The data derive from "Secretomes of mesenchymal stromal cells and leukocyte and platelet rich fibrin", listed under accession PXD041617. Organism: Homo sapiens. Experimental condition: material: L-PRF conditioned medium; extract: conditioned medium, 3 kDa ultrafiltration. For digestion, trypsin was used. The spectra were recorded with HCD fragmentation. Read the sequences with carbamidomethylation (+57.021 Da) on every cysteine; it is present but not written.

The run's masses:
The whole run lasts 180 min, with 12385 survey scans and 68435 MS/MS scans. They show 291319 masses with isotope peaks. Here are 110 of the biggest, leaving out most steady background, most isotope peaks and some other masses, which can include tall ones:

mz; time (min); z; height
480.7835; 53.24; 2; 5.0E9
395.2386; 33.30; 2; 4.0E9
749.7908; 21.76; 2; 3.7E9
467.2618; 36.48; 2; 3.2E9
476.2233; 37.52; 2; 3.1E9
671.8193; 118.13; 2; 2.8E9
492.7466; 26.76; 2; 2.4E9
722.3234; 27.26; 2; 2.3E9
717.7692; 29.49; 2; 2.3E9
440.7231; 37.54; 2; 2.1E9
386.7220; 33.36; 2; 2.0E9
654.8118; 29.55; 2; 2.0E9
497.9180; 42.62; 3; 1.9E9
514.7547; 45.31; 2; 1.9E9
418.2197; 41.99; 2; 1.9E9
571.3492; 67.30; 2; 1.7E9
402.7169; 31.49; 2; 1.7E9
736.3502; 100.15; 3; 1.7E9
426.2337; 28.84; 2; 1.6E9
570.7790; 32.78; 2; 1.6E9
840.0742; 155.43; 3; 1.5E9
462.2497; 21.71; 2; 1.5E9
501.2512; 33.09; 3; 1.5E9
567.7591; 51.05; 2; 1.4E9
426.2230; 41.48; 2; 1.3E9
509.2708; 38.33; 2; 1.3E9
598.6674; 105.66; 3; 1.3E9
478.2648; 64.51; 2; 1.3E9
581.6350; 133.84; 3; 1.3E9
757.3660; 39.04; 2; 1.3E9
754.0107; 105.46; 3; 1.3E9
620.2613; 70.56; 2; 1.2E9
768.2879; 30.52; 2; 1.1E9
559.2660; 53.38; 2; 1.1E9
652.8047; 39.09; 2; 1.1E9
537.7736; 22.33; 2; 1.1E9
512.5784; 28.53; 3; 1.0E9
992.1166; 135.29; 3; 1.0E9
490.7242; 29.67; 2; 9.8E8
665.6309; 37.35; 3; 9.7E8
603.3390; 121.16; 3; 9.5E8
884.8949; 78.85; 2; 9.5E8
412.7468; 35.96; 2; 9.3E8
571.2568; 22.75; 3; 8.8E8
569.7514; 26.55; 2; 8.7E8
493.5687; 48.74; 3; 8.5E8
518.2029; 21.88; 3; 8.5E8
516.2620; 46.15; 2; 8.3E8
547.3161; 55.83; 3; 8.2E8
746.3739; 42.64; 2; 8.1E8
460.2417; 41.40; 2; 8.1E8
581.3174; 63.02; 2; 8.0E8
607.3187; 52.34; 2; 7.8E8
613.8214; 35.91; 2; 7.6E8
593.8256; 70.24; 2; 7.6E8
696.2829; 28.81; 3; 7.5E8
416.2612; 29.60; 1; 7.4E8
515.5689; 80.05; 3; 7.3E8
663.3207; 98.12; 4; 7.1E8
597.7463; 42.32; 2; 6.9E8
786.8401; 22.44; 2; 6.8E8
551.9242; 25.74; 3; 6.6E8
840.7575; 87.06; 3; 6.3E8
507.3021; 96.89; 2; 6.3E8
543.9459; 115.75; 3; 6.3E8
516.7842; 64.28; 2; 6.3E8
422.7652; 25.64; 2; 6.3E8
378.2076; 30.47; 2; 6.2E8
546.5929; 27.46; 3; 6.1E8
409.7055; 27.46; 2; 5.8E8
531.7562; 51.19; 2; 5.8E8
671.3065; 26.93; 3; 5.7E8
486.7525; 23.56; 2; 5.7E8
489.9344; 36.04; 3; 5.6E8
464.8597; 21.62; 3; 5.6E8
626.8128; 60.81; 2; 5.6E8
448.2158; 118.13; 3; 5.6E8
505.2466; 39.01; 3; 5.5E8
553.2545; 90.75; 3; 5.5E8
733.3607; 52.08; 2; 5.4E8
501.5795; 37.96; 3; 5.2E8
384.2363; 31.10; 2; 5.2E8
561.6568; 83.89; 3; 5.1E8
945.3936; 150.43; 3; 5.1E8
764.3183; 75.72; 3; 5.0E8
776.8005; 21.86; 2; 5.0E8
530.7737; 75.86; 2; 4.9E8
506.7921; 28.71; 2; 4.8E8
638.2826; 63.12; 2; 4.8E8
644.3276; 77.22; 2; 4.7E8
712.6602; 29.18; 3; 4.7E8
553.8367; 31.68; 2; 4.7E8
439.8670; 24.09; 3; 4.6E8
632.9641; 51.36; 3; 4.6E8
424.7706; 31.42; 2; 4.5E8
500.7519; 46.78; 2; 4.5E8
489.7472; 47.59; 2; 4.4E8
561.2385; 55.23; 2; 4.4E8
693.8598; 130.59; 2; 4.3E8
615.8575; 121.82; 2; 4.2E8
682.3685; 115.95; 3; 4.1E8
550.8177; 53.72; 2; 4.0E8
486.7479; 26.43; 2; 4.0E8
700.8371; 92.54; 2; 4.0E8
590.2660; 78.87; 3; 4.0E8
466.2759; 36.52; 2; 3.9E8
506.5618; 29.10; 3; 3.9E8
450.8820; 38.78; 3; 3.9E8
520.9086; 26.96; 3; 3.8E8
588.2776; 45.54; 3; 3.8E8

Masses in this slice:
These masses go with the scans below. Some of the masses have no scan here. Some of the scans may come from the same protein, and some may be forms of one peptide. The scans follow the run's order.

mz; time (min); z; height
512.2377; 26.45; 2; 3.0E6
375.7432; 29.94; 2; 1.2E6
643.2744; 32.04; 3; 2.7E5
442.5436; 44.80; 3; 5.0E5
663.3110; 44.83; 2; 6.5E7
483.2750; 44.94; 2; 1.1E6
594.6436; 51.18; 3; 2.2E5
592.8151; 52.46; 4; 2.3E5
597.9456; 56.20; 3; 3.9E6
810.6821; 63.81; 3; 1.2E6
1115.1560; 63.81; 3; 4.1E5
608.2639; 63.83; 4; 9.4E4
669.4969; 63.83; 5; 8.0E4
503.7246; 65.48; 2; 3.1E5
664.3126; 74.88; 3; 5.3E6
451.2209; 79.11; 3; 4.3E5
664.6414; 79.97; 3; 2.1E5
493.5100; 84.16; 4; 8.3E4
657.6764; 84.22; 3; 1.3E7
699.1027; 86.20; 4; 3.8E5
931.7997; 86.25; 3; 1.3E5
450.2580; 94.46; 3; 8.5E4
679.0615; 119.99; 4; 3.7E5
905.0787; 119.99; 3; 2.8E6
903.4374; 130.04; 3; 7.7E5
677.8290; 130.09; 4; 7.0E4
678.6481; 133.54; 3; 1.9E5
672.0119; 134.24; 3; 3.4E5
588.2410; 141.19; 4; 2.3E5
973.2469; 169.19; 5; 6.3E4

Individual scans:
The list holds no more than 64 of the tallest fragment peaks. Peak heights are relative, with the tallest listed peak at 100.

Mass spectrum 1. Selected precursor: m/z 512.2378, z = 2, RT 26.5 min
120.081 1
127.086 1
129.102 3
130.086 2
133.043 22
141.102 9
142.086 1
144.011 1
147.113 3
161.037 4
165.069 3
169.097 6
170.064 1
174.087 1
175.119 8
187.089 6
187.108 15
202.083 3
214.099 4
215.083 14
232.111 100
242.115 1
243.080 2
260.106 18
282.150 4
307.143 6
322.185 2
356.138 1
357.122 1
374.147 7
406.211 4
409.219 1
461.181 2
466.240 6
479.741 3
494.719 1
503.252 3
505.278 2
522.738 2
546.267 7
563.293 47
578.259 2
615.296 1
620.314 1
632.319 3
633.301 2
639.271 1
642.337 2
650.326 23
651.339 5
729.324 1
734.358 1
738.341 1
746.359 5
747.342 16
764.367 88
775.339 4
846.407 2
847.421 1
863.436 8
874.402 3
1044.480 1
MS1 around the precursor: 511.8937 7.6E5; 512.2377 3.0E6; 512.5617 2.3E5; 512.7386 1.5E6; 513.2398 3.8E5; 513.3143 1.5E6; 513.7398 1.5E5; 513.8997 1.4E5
ID: CVNSPGSFR - 99%
Annotated peaks:
175.12: y1+
322.19: y2+
409.22: y3+
466.24: y4+
563.29: y5+
282.15: y5++
650.33: y6+
764.37: y7+
863.44: y8+
260.11: b2+
374.15: b3+
461.18: b4+
546.27: y5-NH3+
632.32: y6-H2O+
633.30: y6-NH3+
746.36: y7-H2O+
747.34: y7-NH3+
846.41: y8-NH3+
356.14: b3-H2O+
357.12: b3-NH3+
133.04: a1+
232.11: a2+
174.09: internal NS-CO
202.08: internal NS
242.12: internal SPG
120.08: Imm-F
Probably co-isolated: DVM(ox)QGTDEHVVCK (3+), giving y1+ 147.11, y2+ 307.14, y3+ 406.21, y4+ 505.28, y5+ 642.34, y9+ 1044.48

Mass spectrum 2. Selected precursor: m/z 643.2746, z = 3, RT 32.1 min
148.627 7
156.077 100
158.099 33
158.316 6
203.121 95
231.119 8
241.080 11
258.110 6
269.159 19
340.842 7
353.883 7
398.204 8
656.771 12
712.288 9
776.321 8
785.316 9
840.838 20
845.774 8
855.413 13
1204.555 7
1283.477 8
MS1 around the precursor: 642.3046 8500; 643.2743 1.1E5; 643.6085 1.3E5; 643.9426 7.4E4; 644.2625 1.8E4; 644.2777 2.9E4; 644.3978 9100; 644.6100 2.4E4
ID: MVQEQCCHSQLEELH - 99%
Annotated peaks:
156.08: y1+
269.16: y2+
398.20: y3+
855.41: y7+
656.77: y10++
785.32: y12++
231.12: b2+
776.32: b6+
712.29: y11-NH3++
840.84: y13-NH3++
203.12: a2+
258.11: internal QE

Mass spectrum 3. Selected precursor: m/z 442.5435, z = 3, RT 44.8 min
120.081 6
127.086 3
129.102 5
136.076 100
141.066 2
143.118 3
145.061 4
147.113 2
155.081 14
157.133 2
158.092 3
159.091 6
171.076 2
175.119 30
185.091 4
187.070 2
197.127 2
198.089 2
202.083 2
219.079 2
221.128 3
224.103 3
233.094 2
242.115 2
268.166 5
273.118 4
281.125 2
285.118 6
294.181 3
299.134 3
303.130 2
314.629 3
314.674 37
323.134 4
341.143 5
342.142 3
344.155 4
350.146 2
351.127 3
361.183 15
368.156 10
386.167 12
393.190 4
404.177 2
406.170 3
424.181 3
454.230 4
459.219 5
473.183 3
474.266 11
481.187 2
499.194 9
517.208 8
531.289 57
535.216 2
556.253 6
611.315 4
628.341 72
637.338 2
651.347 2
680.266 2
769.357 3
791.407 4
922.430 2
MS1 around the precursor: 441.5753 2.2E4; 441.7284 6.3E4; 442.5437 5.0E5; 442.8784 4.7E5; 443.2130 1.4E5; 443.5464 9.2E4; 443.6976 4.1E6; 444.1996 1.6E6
ID: SGGTTMYPGIADR - 99%
Annotated peaks:
175.12: y1+
361.18: y3+
474.27: y4+
531.29: y5+
628.34: y6+
314.67: y6++
791.41: y7+
145.06: b2+
202.08: b3+
303.13: b4+
404.18: b5+
535.22: b6+
158.09: y1-NH3+
273.12: y2-NH3+
344.16: y3-NH3+
611.32: y6-NH3+
285.12: b4-H2O+
386.17: b5-H2O+
517.21: b6-H2O+
680.27: b7-H2O+
127.09: internal PG-CO
155.08: internal PG
187.07: internal AD
233.09: internal TM
268.17: internal PGI
454.23: internal PGIAD
136.08: Imm-Y

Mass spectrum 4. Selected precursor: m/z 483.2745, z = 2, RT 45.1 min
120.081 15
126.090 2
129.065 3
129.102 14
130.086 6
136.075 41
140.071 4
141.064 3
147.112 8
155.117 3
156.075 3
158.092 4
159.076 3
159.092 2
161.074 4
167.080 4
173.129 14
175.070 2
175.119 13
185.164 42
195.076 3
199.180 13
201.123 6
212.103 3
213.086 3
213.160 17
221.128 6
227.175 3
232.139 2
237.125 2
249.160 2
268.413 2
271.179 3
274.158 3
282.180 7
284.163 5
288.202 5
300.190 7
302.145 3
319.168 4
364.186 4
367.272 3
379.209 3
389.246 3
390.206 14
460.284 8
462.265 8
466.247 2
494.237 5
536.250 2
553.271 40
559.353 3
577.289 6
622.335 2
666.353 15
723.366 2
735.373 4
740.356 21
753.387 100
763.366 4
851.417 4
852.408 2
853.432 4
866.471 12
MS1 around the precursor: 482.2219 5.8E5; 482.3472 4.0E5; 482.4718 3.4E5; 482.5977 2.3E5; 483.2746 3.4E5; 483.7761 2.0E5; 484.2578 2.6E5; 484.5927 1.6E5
ID: VLSLYASGR - 99%
Annotated peaks:
175.12: y1+
232.14: y2+
319.17: y3+
390.21: y4+
553.27: y5+
666.35: y6+
753.39: y7+
866.47: y8+
213.16: b2+
300.19: b3+
158.09: y1-NH3+
302.15: y3-NH3+
536.25: y5-NH3+
735.37: y7-H2O+
282.18: b3-H2O+
185.16: a2+
141.06: internal AS-H2O
159.08: internal AS
173.13: internal LS-CO
201.12: internal LS
364.19: internal SLY
136.08: Imm-Y

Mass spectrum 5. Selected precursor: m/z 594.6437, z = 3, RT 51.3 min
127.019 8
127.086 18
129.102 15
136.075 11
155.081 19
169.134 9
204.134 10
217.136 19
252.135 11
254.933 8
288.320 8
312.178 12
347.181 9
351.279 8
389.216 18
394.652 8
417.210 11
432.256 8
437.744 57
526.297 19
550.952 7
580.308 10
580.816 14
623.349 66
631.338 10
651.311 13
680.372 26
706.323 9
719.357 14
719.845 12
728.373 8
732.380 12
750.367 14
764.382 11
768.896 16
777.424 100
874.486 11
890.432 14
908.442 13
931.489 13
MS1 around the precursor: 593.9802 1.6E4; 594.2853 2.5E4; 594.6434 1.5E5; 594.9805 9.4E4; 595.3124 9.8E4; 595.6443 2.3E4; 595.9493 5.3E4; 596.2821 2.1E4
ID: TGPPGPSGISGPPGPPGPAGK - 90%
Annotated peaks:
204.13: y2+
526.30: y6+
623.35: y7+
312.18: y7++
680.37: y8+
777.42: y9+
389.22: y9++
874.49: y10+
437.74: y10++
931.49: y11+
651.31: b8+
764.38: b9+
908.44: b11+
129.10: y1-H2O+
890.43: b11-H2O+
127.09: internal GP-CO
155.08: internal GP
252.14: internal GPP

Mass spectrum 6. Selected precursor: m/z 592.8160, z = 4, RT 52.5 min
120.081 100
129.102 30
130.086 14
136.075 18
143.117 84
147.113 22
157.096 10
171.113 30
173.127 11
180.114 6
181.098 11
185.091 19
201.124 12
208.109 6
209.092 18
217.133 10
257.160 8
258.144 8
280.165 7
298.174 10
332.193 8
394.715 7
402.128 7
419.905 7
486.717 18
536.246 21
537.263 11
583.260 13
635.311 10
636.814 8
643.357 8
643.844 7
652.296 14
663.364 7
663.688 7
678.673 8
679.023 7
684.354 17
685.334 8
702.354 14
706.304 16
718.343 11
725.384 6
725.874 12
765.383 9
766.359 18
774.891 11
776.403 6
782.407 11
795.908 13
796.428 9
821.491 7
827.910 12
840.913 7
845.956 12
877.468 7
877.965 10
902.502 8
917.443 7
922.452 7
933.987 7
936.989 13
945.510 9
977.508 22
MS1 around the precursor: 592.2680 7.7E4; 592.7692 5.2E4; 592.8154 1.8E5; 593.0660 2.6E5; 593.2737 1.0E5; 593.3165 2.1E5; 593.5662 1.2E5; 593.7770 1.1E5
ID: AVFPSIVGRPRHQ(deam)GVMVGM(ox)GQK - 90%
Annotated peaks:
147.11: y1+
332.19: y3+
536.25: y5+
635.31: y6+
766.36: y7+
922.45: y9+
827.91: y15++
877.47: y16++
933.99: y17++
977.51: y18++
684.35: y19+++
171.11: b2+
945.51: b18++
129.10: y1-H2O+
130.09: y1-NH3+
257.16: y2-H2O+
258.14: y2-NH3+
936.99: b18-NH3++
143.12: a2+
157.10: internal VG
173.13: internal SI-CO
185.09: internal PS
201.12: internal SI
280.17: internal PSI-H2O
298.17: internal PSI
120.08: Imm-F
877.97: y16++ isotope

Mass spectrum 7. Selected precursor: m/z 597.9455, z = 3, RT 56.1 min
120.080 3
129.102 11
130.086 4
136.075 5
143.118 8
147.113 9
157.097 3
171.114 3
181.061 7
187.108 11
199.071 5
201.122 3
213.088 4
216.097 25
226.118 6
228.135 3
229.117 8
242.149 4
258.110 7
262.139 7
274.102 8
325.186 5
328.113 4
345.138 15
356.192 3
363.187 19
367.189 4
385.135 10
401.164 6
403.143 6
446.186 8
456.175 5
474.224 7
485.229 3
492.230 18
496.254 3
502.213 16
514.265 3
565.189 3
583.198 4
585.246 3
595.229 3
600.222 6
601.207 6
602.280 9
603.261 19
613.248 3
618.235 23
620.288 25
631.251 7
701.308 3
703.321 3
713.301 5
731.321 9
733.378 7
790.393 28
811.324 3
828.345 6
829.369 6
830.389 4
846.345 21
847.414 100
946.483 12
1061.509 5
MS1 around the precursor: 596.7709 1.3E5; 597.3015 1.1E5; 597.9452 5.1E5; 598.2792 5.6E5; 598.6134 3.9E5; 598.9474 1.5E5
ID: SQETGDLDVGGLQETDK - 99%
Annotated peaks:
147.11: y1+
262.14: y2+
363.19: y3+
492.23: y4+
620.29: y5+
733.38: y6+
367.19: y6++
790.39: y7+
847.41: y8+
946.48: y9+
1061.51: y10+
216.10: b2+
345.14: b3+
446.19: b4+
618.24: b6+
731.32: b7+
846.35: b8+
129.10: y1-H2O+
130.09: y1-NH3+
602.28: y5-H2O+
603.26: y5-NH3+
830.39: y8-NH3+
199.07: b2-NH3+
328.11: b3-NH3+
600.22: b6-H2O+
601.21: b6-NH3+
703.32: a7+
143.12: internal GL-CO
157.10: internal VG
171.11: internal GL
201.12: internal DL-CO
228.14: internal GGL
229.12: internal DL
242.15: internal LQ
258.11: internal QE
274.10: internal TGD
356.19: internal GGLQ
401.16: internal GDLD
403.14: internal ETGD

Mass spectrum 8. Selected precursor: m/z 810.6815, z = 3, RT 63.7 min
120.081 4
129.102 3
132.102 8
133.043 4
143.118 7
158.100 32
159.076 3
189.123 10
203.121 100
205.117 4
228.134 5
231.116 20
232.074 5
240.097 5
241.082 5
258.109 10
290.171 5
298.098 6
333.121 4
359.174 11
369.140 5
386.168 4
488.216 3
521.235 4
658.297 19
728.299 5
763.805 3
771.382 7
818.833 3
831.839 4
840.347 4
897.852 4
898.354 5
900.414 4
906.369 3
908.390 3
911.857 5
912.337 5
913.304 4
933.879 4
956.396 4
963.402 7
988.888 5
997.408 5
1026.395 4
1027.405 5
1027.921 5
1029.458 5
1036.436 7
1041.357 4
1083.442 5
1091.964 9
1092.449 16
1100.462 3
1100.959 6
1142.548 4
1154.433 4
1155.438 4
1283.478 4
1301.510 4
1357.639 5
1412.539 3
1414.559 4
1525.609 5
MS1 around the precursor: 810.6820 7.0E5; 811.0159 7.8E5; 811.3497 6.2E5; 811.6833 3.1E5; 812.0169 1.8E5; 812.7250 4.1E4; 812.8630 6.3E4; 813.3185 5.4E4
Compared with scan 2, the neutral mass is about 502.22 Da heavier. Shared peaks include that scan's b2+. Moved by the same mass, divided by the ion's charge: scan 2's y1+ to 658.30 (y6+ here), y2+ to 771.38 (y7+ here), y3+ to 900.41 (y8+ here), y7+ to 1357.64 (y12+ here), y12++ to 1036.44 (y17++ here).
ID: MVQEQCCHSQLEELHCATGI - 99%
Annotated peaks:
132.10: y1+
189.12: y2+
290.17: y3+
521.24: y5+
658.30: y6+
771.38: y7+
900.41: y8+
1029.46: y9+
1142.55: y10+
1357.64: y12+
1036.44: y17++
1100.46: y18++
231.12: b2+
359.17: b3+
488.22: b4+
963.40: y16-NH3++
1027.92: y17-NH3++
203.12: a2+
159.08: internal TG
228.13: internal VQ
232.07: internal CA
240.10: internal QE-H2O
258.11: internal QE
298.10: internal CH
333.12: internal CAT
386.17: internal QEQ
133.04: Imm-C(cam)
1100.96: y18++ isotope

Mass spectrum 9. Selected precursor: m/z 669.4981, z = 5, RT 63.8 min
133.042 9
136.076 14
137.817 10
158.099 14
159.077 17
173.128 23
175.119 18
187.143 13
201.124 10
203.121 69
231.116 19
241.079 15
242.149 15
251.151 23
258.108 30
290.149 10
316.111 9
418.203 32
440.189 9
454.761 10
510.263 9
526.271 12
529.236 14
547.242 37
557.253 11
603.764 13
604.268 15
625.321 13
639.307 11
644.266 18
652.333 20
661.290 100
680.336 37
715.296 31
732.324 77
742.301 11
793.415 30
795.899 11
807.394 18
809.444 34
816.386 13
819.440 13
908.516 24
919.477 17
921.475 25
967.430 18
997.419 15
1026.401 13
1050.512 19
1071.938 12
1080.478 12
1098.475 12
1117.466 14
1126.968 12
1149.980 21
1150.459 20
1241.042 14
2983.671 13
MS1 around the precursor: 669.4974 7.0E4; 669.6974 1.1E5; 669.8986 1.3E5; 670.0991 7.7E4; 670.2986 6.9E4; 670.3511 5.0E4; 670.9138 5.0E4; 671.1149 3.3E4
ID: MVQEQCCHSQLEELHCATGISLANEQDR - 90%
Annotated peaks:
175.12: y1+
290.15: y2+
418.20: y3+
547.24: y4+
661.29: y5+
732.32: y6+
231.12: b2+
1149.98: b19++
529.24: y4-H2O+
644.27: y5-NH3+
715.30: y6-NH3+
1026.40: b16-H2O++
1241.04: b21-H2O++
203.12: a2+
133.04: Imm-C(cam)

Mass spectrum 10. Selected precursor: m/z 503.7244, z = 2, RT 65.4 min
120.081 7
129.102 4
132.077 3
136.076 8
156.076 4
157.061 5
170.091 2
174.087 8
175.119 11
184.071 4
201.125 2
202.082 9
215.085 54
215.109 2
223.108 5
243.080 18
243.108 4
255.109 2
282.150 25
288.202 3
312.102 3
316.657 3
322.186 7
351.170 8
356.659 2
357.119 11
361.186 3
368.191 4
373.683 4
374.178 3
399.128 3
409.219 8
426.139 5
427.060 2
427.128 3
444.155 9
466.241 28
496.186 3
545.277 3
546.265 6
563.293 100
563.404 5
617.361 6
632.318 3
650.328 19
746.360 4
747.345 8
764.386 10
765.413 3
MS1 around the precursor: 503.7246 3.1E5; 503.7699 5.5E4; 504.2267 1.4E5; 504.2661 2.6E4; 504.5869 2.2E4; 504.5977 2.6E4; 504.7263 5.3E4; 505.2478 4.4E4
ID: CVN(-nh3)SPGSFR - 30%
Annotated peaks:
175.12: y1+
322.19: y2+
409.22: y3+
466.24: y4+
563.29: y5+
282.15: y5++
650.33: y6+
747.35: y7+
374.18: y7++
357.12: b3+
444.16: b4+
545.28: y5-H2O+
546.27: y5-NH3+
632.32: y6-H2O+
316.66: y6-H2O++
426.14: b4-H2O+
427.13: b4-NH3+
120.08: Imm-F

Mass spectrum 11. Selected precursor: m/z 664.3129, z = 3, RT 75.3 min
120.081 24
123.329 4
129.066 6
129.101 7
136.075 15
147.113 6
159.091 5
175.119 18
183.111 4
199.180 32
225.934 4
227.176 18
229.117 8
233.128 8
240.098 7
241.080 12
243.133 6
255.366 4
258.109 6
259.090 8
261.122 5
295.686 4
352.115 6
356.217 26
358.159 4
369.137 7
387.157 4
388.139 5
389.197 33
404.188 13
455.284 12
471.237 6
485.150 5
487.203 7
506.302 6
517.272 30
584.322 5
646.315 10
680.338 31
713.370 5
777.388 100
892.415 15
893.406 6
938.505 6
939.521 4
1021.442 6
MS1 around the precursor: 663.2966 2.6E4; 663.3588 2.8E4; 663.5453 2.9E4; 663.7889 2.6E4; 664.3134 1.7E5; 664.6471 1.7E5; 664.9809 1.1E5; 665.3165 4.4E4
ID: IIEVEEEQEDPYLNDR - 99%
Annotated peaks:
175.12: y1+
404.19: y3+
517.27: y4+
680.34: y5+
777.39: y6+
389.20: y6++
892.42: y7+
227.18: b2+
356.22: b3+
455.28: b4+
584.32: b5+
713.37: b6+
387.16: y3-NH3+
199.18: a2+
229.12: internal EV
233.13: internal PY-CO
240.10: internal EQ-H2O
241.08: internal EE-H2O
243.13: internal IE
258.11: internal EQ
259.09: internal EE
261.12: internal PY
358.16: internal EVE
487.20: internal EVEE
136.08: Imm-Y

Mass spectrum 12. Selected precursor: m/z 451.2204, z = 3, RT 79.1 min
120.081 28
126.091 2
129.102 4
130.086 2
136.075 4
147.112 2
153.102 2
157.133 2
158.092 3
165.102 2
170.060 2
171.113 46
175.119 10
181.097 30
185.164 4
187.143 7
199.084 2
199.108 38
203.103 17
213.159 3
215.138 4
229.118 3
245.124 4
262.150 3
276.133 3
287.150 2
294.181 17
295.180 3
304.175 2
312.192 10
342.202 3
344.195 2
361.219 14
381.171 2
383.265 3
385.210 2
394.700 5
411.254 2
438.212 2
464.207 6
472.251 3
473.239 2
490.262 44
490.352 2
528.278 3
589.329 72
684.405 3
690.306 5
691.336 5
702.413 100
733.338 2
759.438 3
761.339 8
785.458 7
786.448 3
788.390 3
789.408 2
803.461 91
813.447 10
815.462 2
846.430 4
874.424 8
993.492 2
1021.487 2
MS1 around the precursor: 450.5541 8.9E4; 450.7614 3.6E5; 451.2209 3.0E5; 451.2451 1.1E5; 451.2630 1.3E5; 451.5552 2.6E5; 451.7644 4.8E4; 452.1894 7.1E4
ID: FRCPEALFQPS - 45% or FRCPEAIFQPS - 45%
The sequence fits with Ile and with Leu.
Annotated peaks for the first candidate:
203.10: y2+
304.18: b2+
464.21: b3+
690.31: b5+
761.34: b6+
381.17: b6++
874.42: b7+
1021.49: b8+
287.15: b2-NH3+
846.43: a7+
993.49: a8+
120.08: Imm-F

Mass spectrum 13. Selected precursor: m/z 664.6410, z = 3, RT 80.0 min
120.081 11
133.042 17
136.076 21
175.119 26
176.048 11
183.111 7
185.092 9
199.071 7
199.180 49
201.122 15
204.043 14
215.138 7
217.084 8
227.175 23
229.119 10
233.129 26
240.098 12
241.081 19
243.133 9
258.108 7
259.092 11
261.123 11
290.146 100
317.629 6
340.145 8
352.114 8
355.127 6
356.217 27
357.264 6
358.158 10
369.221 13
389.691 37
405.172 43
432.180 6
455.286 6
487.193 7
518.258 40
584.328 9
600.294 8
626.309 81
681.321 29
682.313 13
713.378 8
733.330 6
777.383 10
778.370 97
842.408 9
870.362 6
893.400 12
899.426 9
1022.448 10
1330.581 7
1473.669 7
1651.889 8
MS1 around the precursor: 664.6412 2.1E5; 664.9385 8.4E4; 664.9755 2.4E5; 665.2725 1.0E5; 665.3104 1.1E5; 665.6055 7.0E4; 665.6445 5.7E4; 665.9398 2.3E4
Relative to scan 11, this peptide measures about 0.98 Da heavier. Shared peaks include scan 11's b2+, b3+, b4+, b5+, b6+ and y1+. Moved by the same mass, divided by the ion's charge: scan 11's y3+ to 405.17, y4+ to 518.26, y5+ to 681.32, y6+ to 778.37, y6++ to 389.69.
ID: IIEVEEEQEDPYLN(deam)DR - 99%
Annotated peaks:
175.12: y1+
290.15: y2+
405.17: y3+
518.26: y4+
681.32: y5+
778.37: y6+
389.69: y6++
893.40: y7+
1022.45: y8+
227.18: b2+
356.22: b3+
455.29: b4+
584.33: b5+
713.38: b6+
842.41: b7+
199.18: a2+
201.12: internal EV-CO
215.14: internal IE-CO
229.12: internal EV
233.13: internal PY-CO
240.10: internal EQ-H2O
241.08: internal EE-H2O
243.13: internal IE
258.11: internal EQ
259.09: internal EE
261.12: internal PY
358.16: internal EVE
136.08: Imm-Y

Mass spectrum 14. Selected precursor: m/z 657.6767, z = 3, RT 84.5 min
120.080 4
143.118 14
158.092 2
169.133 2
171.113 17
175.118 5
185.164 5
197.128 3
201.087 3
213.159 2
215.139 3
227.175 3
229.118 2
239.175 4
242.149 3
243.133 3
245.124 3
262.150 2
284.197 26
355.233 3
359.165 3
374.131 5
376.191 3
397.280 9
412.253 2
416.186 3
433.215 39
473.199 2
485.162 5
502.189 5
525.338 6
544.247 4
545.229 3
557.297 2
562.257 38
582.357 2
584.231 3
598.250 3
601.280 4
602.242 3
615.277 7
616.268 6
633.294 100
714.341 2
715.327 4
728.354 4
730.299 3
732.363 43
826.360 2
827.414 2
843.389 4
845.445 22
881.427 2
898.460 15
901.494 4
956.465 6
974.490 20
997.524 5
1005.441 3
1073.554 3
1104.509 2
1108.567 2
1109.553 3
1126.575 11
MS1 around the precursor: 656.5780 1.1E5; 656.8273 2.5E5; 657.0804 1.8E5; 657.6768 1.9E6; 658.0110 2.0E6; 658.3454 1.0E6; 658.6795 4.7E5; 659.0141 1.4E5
ID: AVILQGSNDVELVAEGNSR - 99%
Annotated peaks:
175.12: y1+
262.15: y2+
376.19: y3+
433.22: y4+
562.26: y5+
633.29: y6+
732.36: y7+
845.45: y8+
974.49: y9+
1073.55: y10+
171.11: b2+
284.20: b3+
397.28: b4+
525.34: b5+
582.36: b6+
898.46: b9+
997.52: b10+
1126.58: b11+
158.09: y1-NH3+
245.12: y2-NH3+
359.17: y3-NH3+
416.19: y4-NH3+
544.25: y5-H2O+
545.23: y5-NH3+
615.28: y6-H2O+
616.27: y6-NH3+
715.33: y7-NH3+
881.43: b9-NH3+
1108.57: b11-H2O+
1109.55: b11-NH3+
143.12: a2+
185.16: internal VI-CO
201.09: internal AE
213.16: internal VI
215.14: internal EL-CO
227.18: internal IL
229.12: internal VE
242.15: internal LQ
243.13: internal EL
355.23: internal ILQ
374.13: internal GSND
412.25: internal ILQG

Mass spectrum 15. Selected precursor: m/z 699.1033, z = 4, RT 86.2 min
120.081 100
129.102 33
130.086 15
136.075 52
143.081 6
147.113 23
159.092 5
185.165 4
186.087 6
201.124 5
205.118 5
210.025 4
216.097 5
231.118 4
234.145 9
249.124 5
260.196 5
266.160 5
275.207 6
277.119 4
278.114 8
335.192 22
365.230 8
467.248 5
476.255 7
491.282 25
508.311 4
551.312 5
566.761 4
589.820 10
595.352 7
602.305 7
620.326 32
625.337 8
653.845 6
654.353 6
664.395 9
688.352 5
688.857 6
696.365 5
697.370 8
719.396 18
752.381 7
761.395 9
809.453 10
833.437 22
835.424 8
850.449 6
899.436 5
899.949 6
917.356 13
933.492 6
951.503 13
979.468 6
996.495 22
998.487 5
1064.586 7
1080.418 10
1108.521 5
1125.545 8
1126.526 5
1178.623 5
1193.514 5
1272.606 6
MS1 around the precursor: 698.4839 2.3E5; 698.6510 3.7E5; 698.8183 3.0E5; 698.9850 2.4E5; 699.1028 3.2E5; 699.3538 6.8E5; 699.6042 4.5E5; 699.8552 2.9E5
ID: KHVWLGETINAGSQFEYNVEGVTSK - 99%
Annotated peaks:
147.11: y1+
234.15: y2+
335.19: y3+
491.28: y5+
620.33: y6+
719.40: y7+
833.44: y8+
996.50: y9+
1125.55: y10+
1272.61: y11+
266.16: b2+
365.23: b3+
551.31: b4+
664.40: b5+
850.45: b7+
951.50: b8+
476.26: b8++
1064.59: b9+
1178.62: b10+
589.82: b10++
625.34: b11++
653.85: b12++
697.37: b13++
761.40: b14++
899.44: b16++
129.10: y1-H2O+
130.09: y1-NH3+
159.09: y3-H2O++
602.31: y6-H2O+
979.47: y9-NH3+
1108.52: y10-NH3+
933.49: b8-H2O+
467.25: b8-H2O++
688.35: b13-H2O++
688.86: b13-NH3++
752.38: b14-H2O++
186.09: internal NA
201.12: internal VT
216.10: internal SQ
249.12: internal FE-CO
277.12: internal FE
278.11: internal YN
120.08: Imm-F
136.08: Imm-Y

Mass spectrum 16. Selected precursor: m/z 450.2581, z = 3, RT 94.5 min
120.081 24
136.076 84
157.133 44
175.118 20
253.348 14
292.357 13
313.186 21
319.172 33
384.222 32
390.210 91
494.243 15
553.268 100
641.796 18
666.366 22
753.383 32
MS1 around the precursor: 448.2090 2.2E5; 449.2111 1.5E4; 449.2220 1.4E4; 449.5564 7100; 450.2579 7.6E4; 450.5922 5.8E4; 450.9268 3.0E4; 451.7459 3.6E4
Against scan 4, this peptide measures about 383.22 Da heavier. The peaks in common include scan 4's y1+, y3+, y4+, y5+ and y7+.
ID: AIQAVLSLYASGR - 99%
Annotated peaks:
175.12: y1+
319.17: y3+
390.21: y4+
553.27: y5+
753.38: y7+
313.19: b3+
384.22: b4+
157.13: a2+
136.08: Imm-Y

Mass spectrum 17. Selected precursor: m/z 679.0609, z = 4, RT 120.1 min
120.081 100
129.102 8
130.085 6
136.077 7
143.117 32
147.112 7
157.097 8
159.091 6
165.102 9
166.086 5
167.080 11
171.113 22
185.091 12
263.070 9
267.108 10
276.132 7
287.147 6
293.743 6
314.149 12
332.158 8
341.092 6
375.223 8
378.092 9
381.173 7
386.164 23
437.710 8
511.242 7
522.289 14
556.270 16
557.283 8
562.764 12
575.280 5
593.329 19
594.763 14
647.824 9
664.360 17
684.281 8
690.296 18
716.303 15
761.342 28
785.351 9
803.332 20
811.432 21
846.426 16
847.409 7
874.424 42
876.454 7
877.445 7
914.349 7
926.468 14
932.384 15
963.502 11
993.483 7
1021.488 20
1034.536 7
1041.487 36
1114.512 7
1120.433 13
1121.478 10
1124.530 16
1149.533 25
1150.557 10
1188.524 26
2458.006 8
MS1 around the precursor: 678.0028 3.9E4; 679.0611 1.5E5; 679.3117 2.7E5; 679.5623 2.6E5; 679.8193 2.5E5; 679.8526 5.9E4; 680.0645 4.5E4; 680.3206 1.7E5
ID: FRCPEALFQPSFLGMESCGIHET - 99%
Annotated peaks:
386.16: y3+
556.27: y5+
716.30: y6+
803.33: y7+
932.38: y8+
1120.43: y10+
690.30: b5+
761.34: b6+
381.17: b6++
874.42: b7+
437.71: b7++
1021.49: b8+
511.24: b8++
1149.53: b9+
575.28: b9++
287.15: b2-NH3+
846.43: a7+
143.12: internal LG-CO
157.10: internal PS-CO
167.08: internal PS-H2O
171.11: internal LG
185.09: internal PS
267.11: internal HE
276.13: internal FQ
314.15: internal PSF-H2O
332.16: internal PSF
120.08: Imm-F

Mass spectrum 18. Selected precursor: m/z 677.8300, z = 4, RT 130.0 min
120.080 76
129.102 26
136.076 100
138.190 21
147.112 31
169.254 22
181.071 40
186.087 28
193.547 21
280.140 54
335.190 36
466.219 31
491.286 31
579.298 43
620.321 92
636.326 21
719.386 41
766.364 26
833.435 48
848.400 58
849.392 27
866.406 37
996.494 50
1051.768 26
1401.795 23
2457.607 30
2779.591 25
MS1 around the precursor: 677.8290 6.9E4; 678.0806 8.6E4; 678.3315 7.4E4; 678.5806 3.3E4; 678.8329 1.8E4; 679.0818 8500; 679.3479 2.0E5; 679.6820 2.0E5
Relative to scan 15, the neutral mass is about 85.09 Da lighter. The peaks in common include that scan's y1+, y3+, y5+, y6+, y7+, y8+ and y9+. Moved by the same mass: that scan's b2+ to 181.07 (b1+ here), b3+ to 280.14 (b2+ here), b4+ to 466.22 (b3+ here), b5+ to 579.30 (b4+ here), b8+ to 866.41 (b7+ here).
ID: (carb)-HVWLGETINAGSQFEYNVEGVTSK - 90%
Annotated peaks:
147.11: y1+
335.19: y3+
491.29: y5+
620.32: y6+
719.39: y7+
833.44: y8+
996.49: y9+
181.07: b1+
280.14: b2+
466.22: b3+
579.30: b4+
636.33: b5+
866.41: b7+
129.10: y1-H2O+
848.40: b7-H2O+
186.09: internal NA
120.08: Imm-F
136.08: Imm-Y

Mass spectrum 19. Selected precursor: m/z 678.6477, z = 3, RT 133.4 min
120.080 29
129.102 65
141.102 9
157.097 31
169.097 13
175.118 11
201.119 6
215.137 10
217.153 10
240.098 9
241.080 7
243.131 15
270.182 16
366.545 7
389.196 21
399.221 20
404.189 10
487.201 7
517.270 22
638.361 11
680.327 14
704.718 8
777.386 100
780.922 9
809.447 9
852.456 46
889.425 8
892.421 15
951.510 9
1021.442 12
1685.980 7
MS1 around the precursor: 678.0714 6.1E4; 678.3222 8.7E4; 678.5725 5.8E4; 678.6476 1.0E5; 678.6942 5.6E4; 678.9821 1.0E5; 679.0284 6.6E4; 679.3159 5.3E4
Relative to scan 11, this peptide measures about 43.00 Da heavier. Recurring here: that scan's y1+, y3+, y4+, y5+, y6+, y6++ and y7+. Shifted by that mass: that scan's b2+ to 270.18, b3+ to 399.22.
ID: (carb)-IIEVEEEQEDPYLNDR - 90%
Annotated peaks:
175.12: y1+
404.19: y3+
517.27: y4+
680.33: y5+
777.39: y6+
389.20: y6++
892.42: y7+
1021.44: y8+
157.10: b1+
270.18: b2+
399.22: b3+
129.10: a1+
215.14: internal IE-CO
243.13: internal IE
487.20: internal EVEE

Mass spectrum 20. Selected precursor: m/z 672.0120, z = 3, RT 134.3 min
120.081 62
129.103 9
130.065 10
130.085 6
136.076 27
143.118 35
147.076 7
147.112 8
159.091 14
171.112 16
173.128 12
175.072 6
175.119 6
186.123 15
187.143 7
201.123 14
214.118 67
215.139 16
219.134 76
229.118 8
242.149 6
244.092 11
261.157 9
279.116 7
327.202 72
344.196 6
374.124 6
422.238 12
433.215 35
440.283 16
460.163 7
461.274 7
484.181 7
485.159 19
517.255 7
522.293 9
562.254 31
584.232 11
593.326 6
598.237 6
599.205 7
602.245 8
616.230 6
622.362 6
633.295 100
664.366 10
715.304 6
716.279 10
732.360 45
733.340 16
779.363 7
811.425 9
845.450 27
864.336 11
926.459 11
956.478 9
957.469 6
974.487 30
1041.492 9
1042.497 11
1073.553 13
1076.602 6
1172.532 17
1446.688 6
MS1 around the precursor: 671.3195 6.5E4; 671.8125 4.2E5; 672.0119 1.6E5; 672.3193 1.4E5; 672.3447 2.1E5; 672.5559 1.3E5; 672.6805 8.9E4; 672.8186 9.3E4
Relative to scan 14, the neutral mass is about 43.01 Da heavier. The peaks in common include that scan's y1+, y4+, y5+, y6+, y7+, y8+, y9+ and y10+. Moved by the same mass: that scan's b2+ to 214.12, b3+ to 327.20, b4+ to 440.28.
ID: (carb)-AVILQGSNDVELVAEGNSR - 85%
Annotated peaks:
175.12: y1+
433.22: y4+
562.25: y5+
633.30: y6+
732.36: y7+
845.45: y8+
974.49: y9+
1073.55: y10+
1446.69: y14+
214.12: b2+
327.20: b3+
440.28: b4+
956.48: y9-H2O+
957.47: y9-NH3+
779.36: y15-NH3++
186.12: a2+
143.12: internal VA-CO
171.11: internal VA
201.12: internal VE-CO
229.12: internal VE
242.15: internal LQ

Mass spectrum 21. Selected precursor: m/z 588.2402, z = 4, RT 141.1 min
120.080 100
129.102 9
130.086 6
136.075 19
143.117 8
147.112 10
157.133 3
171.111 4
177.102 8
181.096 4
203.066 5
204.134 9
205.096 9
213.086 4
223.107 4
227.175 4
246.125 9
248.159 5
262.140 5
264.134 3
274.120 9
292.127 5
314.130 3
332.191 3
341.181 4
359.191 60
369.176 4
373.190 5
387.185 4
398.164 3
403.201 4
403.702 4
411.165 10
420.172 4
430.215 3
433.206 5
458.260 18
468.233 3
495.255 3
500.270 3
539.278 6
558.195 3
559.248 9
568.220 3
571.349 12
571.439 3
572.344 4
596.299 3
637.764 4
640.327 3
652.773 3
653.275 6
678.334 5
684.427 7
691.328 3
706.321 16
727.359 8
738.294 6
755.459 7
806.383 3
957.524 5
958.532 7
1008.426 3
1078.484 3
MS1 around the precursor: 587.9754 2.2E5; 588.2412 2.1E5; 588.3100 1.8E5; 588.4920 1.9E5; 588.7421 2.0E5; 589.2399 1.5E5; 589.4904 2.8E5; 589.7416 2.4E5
ID: unknown
Seems to contain ions of: CLVGEFVSDALLVPDK (3+), giving y1+ 147.11, y2+ 262.14, b2+ 274.12, y3+ 359.19, b3+ 373.19, b4+ 430.22, y4+ 458.26, y5+ 571.35, y6+ 684.43, b6+ 706.32, y9+ 957.52, b10+ 1078.48

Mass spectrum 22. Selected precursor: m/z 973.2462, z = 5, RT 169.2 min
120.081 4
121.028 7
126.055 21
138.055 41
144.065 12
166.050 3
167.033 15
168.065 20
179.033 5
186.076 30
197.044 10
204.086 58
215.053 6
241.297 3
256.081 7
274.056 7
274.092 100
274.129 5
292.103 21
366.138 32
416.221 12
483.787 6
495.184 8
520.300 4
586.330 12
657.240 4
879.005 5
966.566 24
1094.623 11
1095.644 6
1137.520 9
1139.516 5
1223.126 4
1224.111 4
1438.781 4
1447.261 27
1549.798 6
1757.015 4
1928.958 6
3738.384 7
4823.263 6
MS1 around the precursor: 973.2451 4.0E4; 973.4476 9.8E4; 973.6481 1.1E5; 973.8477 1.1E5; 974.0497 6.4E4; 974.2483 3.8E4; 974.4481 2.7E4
ID: no reliable match

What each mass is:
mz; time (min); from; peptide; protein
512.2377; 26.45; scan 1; CVNSPGSFR; FBLN1
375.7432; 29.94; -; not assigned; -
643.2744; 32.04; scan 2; MVQEQCCHSQLEELH; FBLN1
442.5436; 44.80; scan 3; SGGTTMYPGIADR; ACTG1 (or a close relative)
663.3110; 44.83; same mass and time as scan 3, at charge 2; SGGTTMYPGIADR; ACTG1 (or a close relative)
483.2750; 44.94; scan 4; VLSLYASGR; ACTG1 (or a close relative)
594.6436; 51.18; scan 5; TGPPGPSGISGPPGPPGPAGK; COL1A2
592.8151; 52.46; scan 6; AVFPSIVGRPRHQ(deam)GVMVGM(ox)GQK; ACTG1 (or a close relative)
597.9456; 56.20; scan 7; SQETGDLDVGGLQETDK; FBLN1
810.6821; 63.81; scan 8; MVQEQCCHSQLEELHCATGI; FBLN1
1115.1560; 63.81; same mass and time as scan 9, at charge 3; MVQEQCCHSQLEELHCATGISLANEQDR; FBLN1
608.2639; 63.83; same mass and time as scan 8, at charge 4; MVQEQCCHSQLEELHCATGI; FBLN1
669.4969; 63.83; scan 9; MVQEQCCHSQLEELHCATGISLANEQDR; FBLN1
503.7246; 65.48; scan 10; CVN(-nh3)SPGSFR (only a guess); FBLN1, if the peptide is right
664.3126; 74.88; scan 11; IIEVEEEQEDPYLNDR; FBLN1
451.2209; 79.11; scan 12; FRCPEALFQPS (I or L uncertain); ACTG1 (or a close relative)
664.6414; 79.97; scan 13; IIEVEEEQEDPYLN(deam)DR; FBLN1
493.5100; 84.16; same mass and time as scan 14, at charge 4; AVILQGSNDVELVAEGNSR; COL1A2
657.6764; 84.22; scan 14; AVILQGSNDVELVAEGNSR; COL1A2
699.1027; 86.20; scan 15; KHVWLGETINAGSQFEYNVEGVTSK; COL1A2
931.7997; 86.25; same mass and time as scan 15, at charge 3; KHVWLGETINAGSQFEYNVEGVTSK; COL1A2
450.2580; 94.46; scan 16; AIQAVLSLYASGR; ACTG1 (or a close relative)
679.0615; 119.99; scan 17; FRCPEALFQPSFLGMESCGIHET; ACTG1 (or a close relative)
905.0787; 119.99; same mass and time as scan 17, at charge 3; FRCPEALFQPSFLGMESCGIHET; ACTG1 (or a close relative)
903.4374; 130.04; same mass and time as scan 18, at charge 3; (carb)-HVWLGETINAGSQFEYNVEGVTSK; COL1A2
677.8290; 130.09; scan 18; (carb)-HVWLGETINAGSQFEYNVEGVTSK; COL1A2
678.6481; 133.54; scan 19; (carb)-IIEVEEEQEDPYLNDR; FBLN1
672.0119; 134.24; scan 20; (carb)-AVILQGSNDVELVAEGNSR; COL1A2
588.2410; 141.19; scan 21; not assigned; -
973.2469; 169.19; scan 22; not assigned; -

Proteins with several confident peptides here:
- Scans 1, 2, 7, 8, 9, 11, 13 and 19: 6 peptides of Fibulin-1 (FBLN1, P23142). These scans cover residues 63-90, 147-179 and 373-381 of its 703 residues. Scan 10 may belong here too.
- Scans 3, 4, 6, 12, 16 and 17: 6 peptides of Actin, cytoplasmic 2 (ACTG1, P63261). These scans cover residues 29-50, 135-147, 255-277 and 300-312 of its 375 residues. Each could also come from a close relative.
- Scans 5, 14, 15, 18 and 20: 4 peptides of Collagen alpha-2(I) chain (COL1A2, P08123). These scans cover residues 795-815, 1224-1248 and 1289-1307 of its 1366 residues.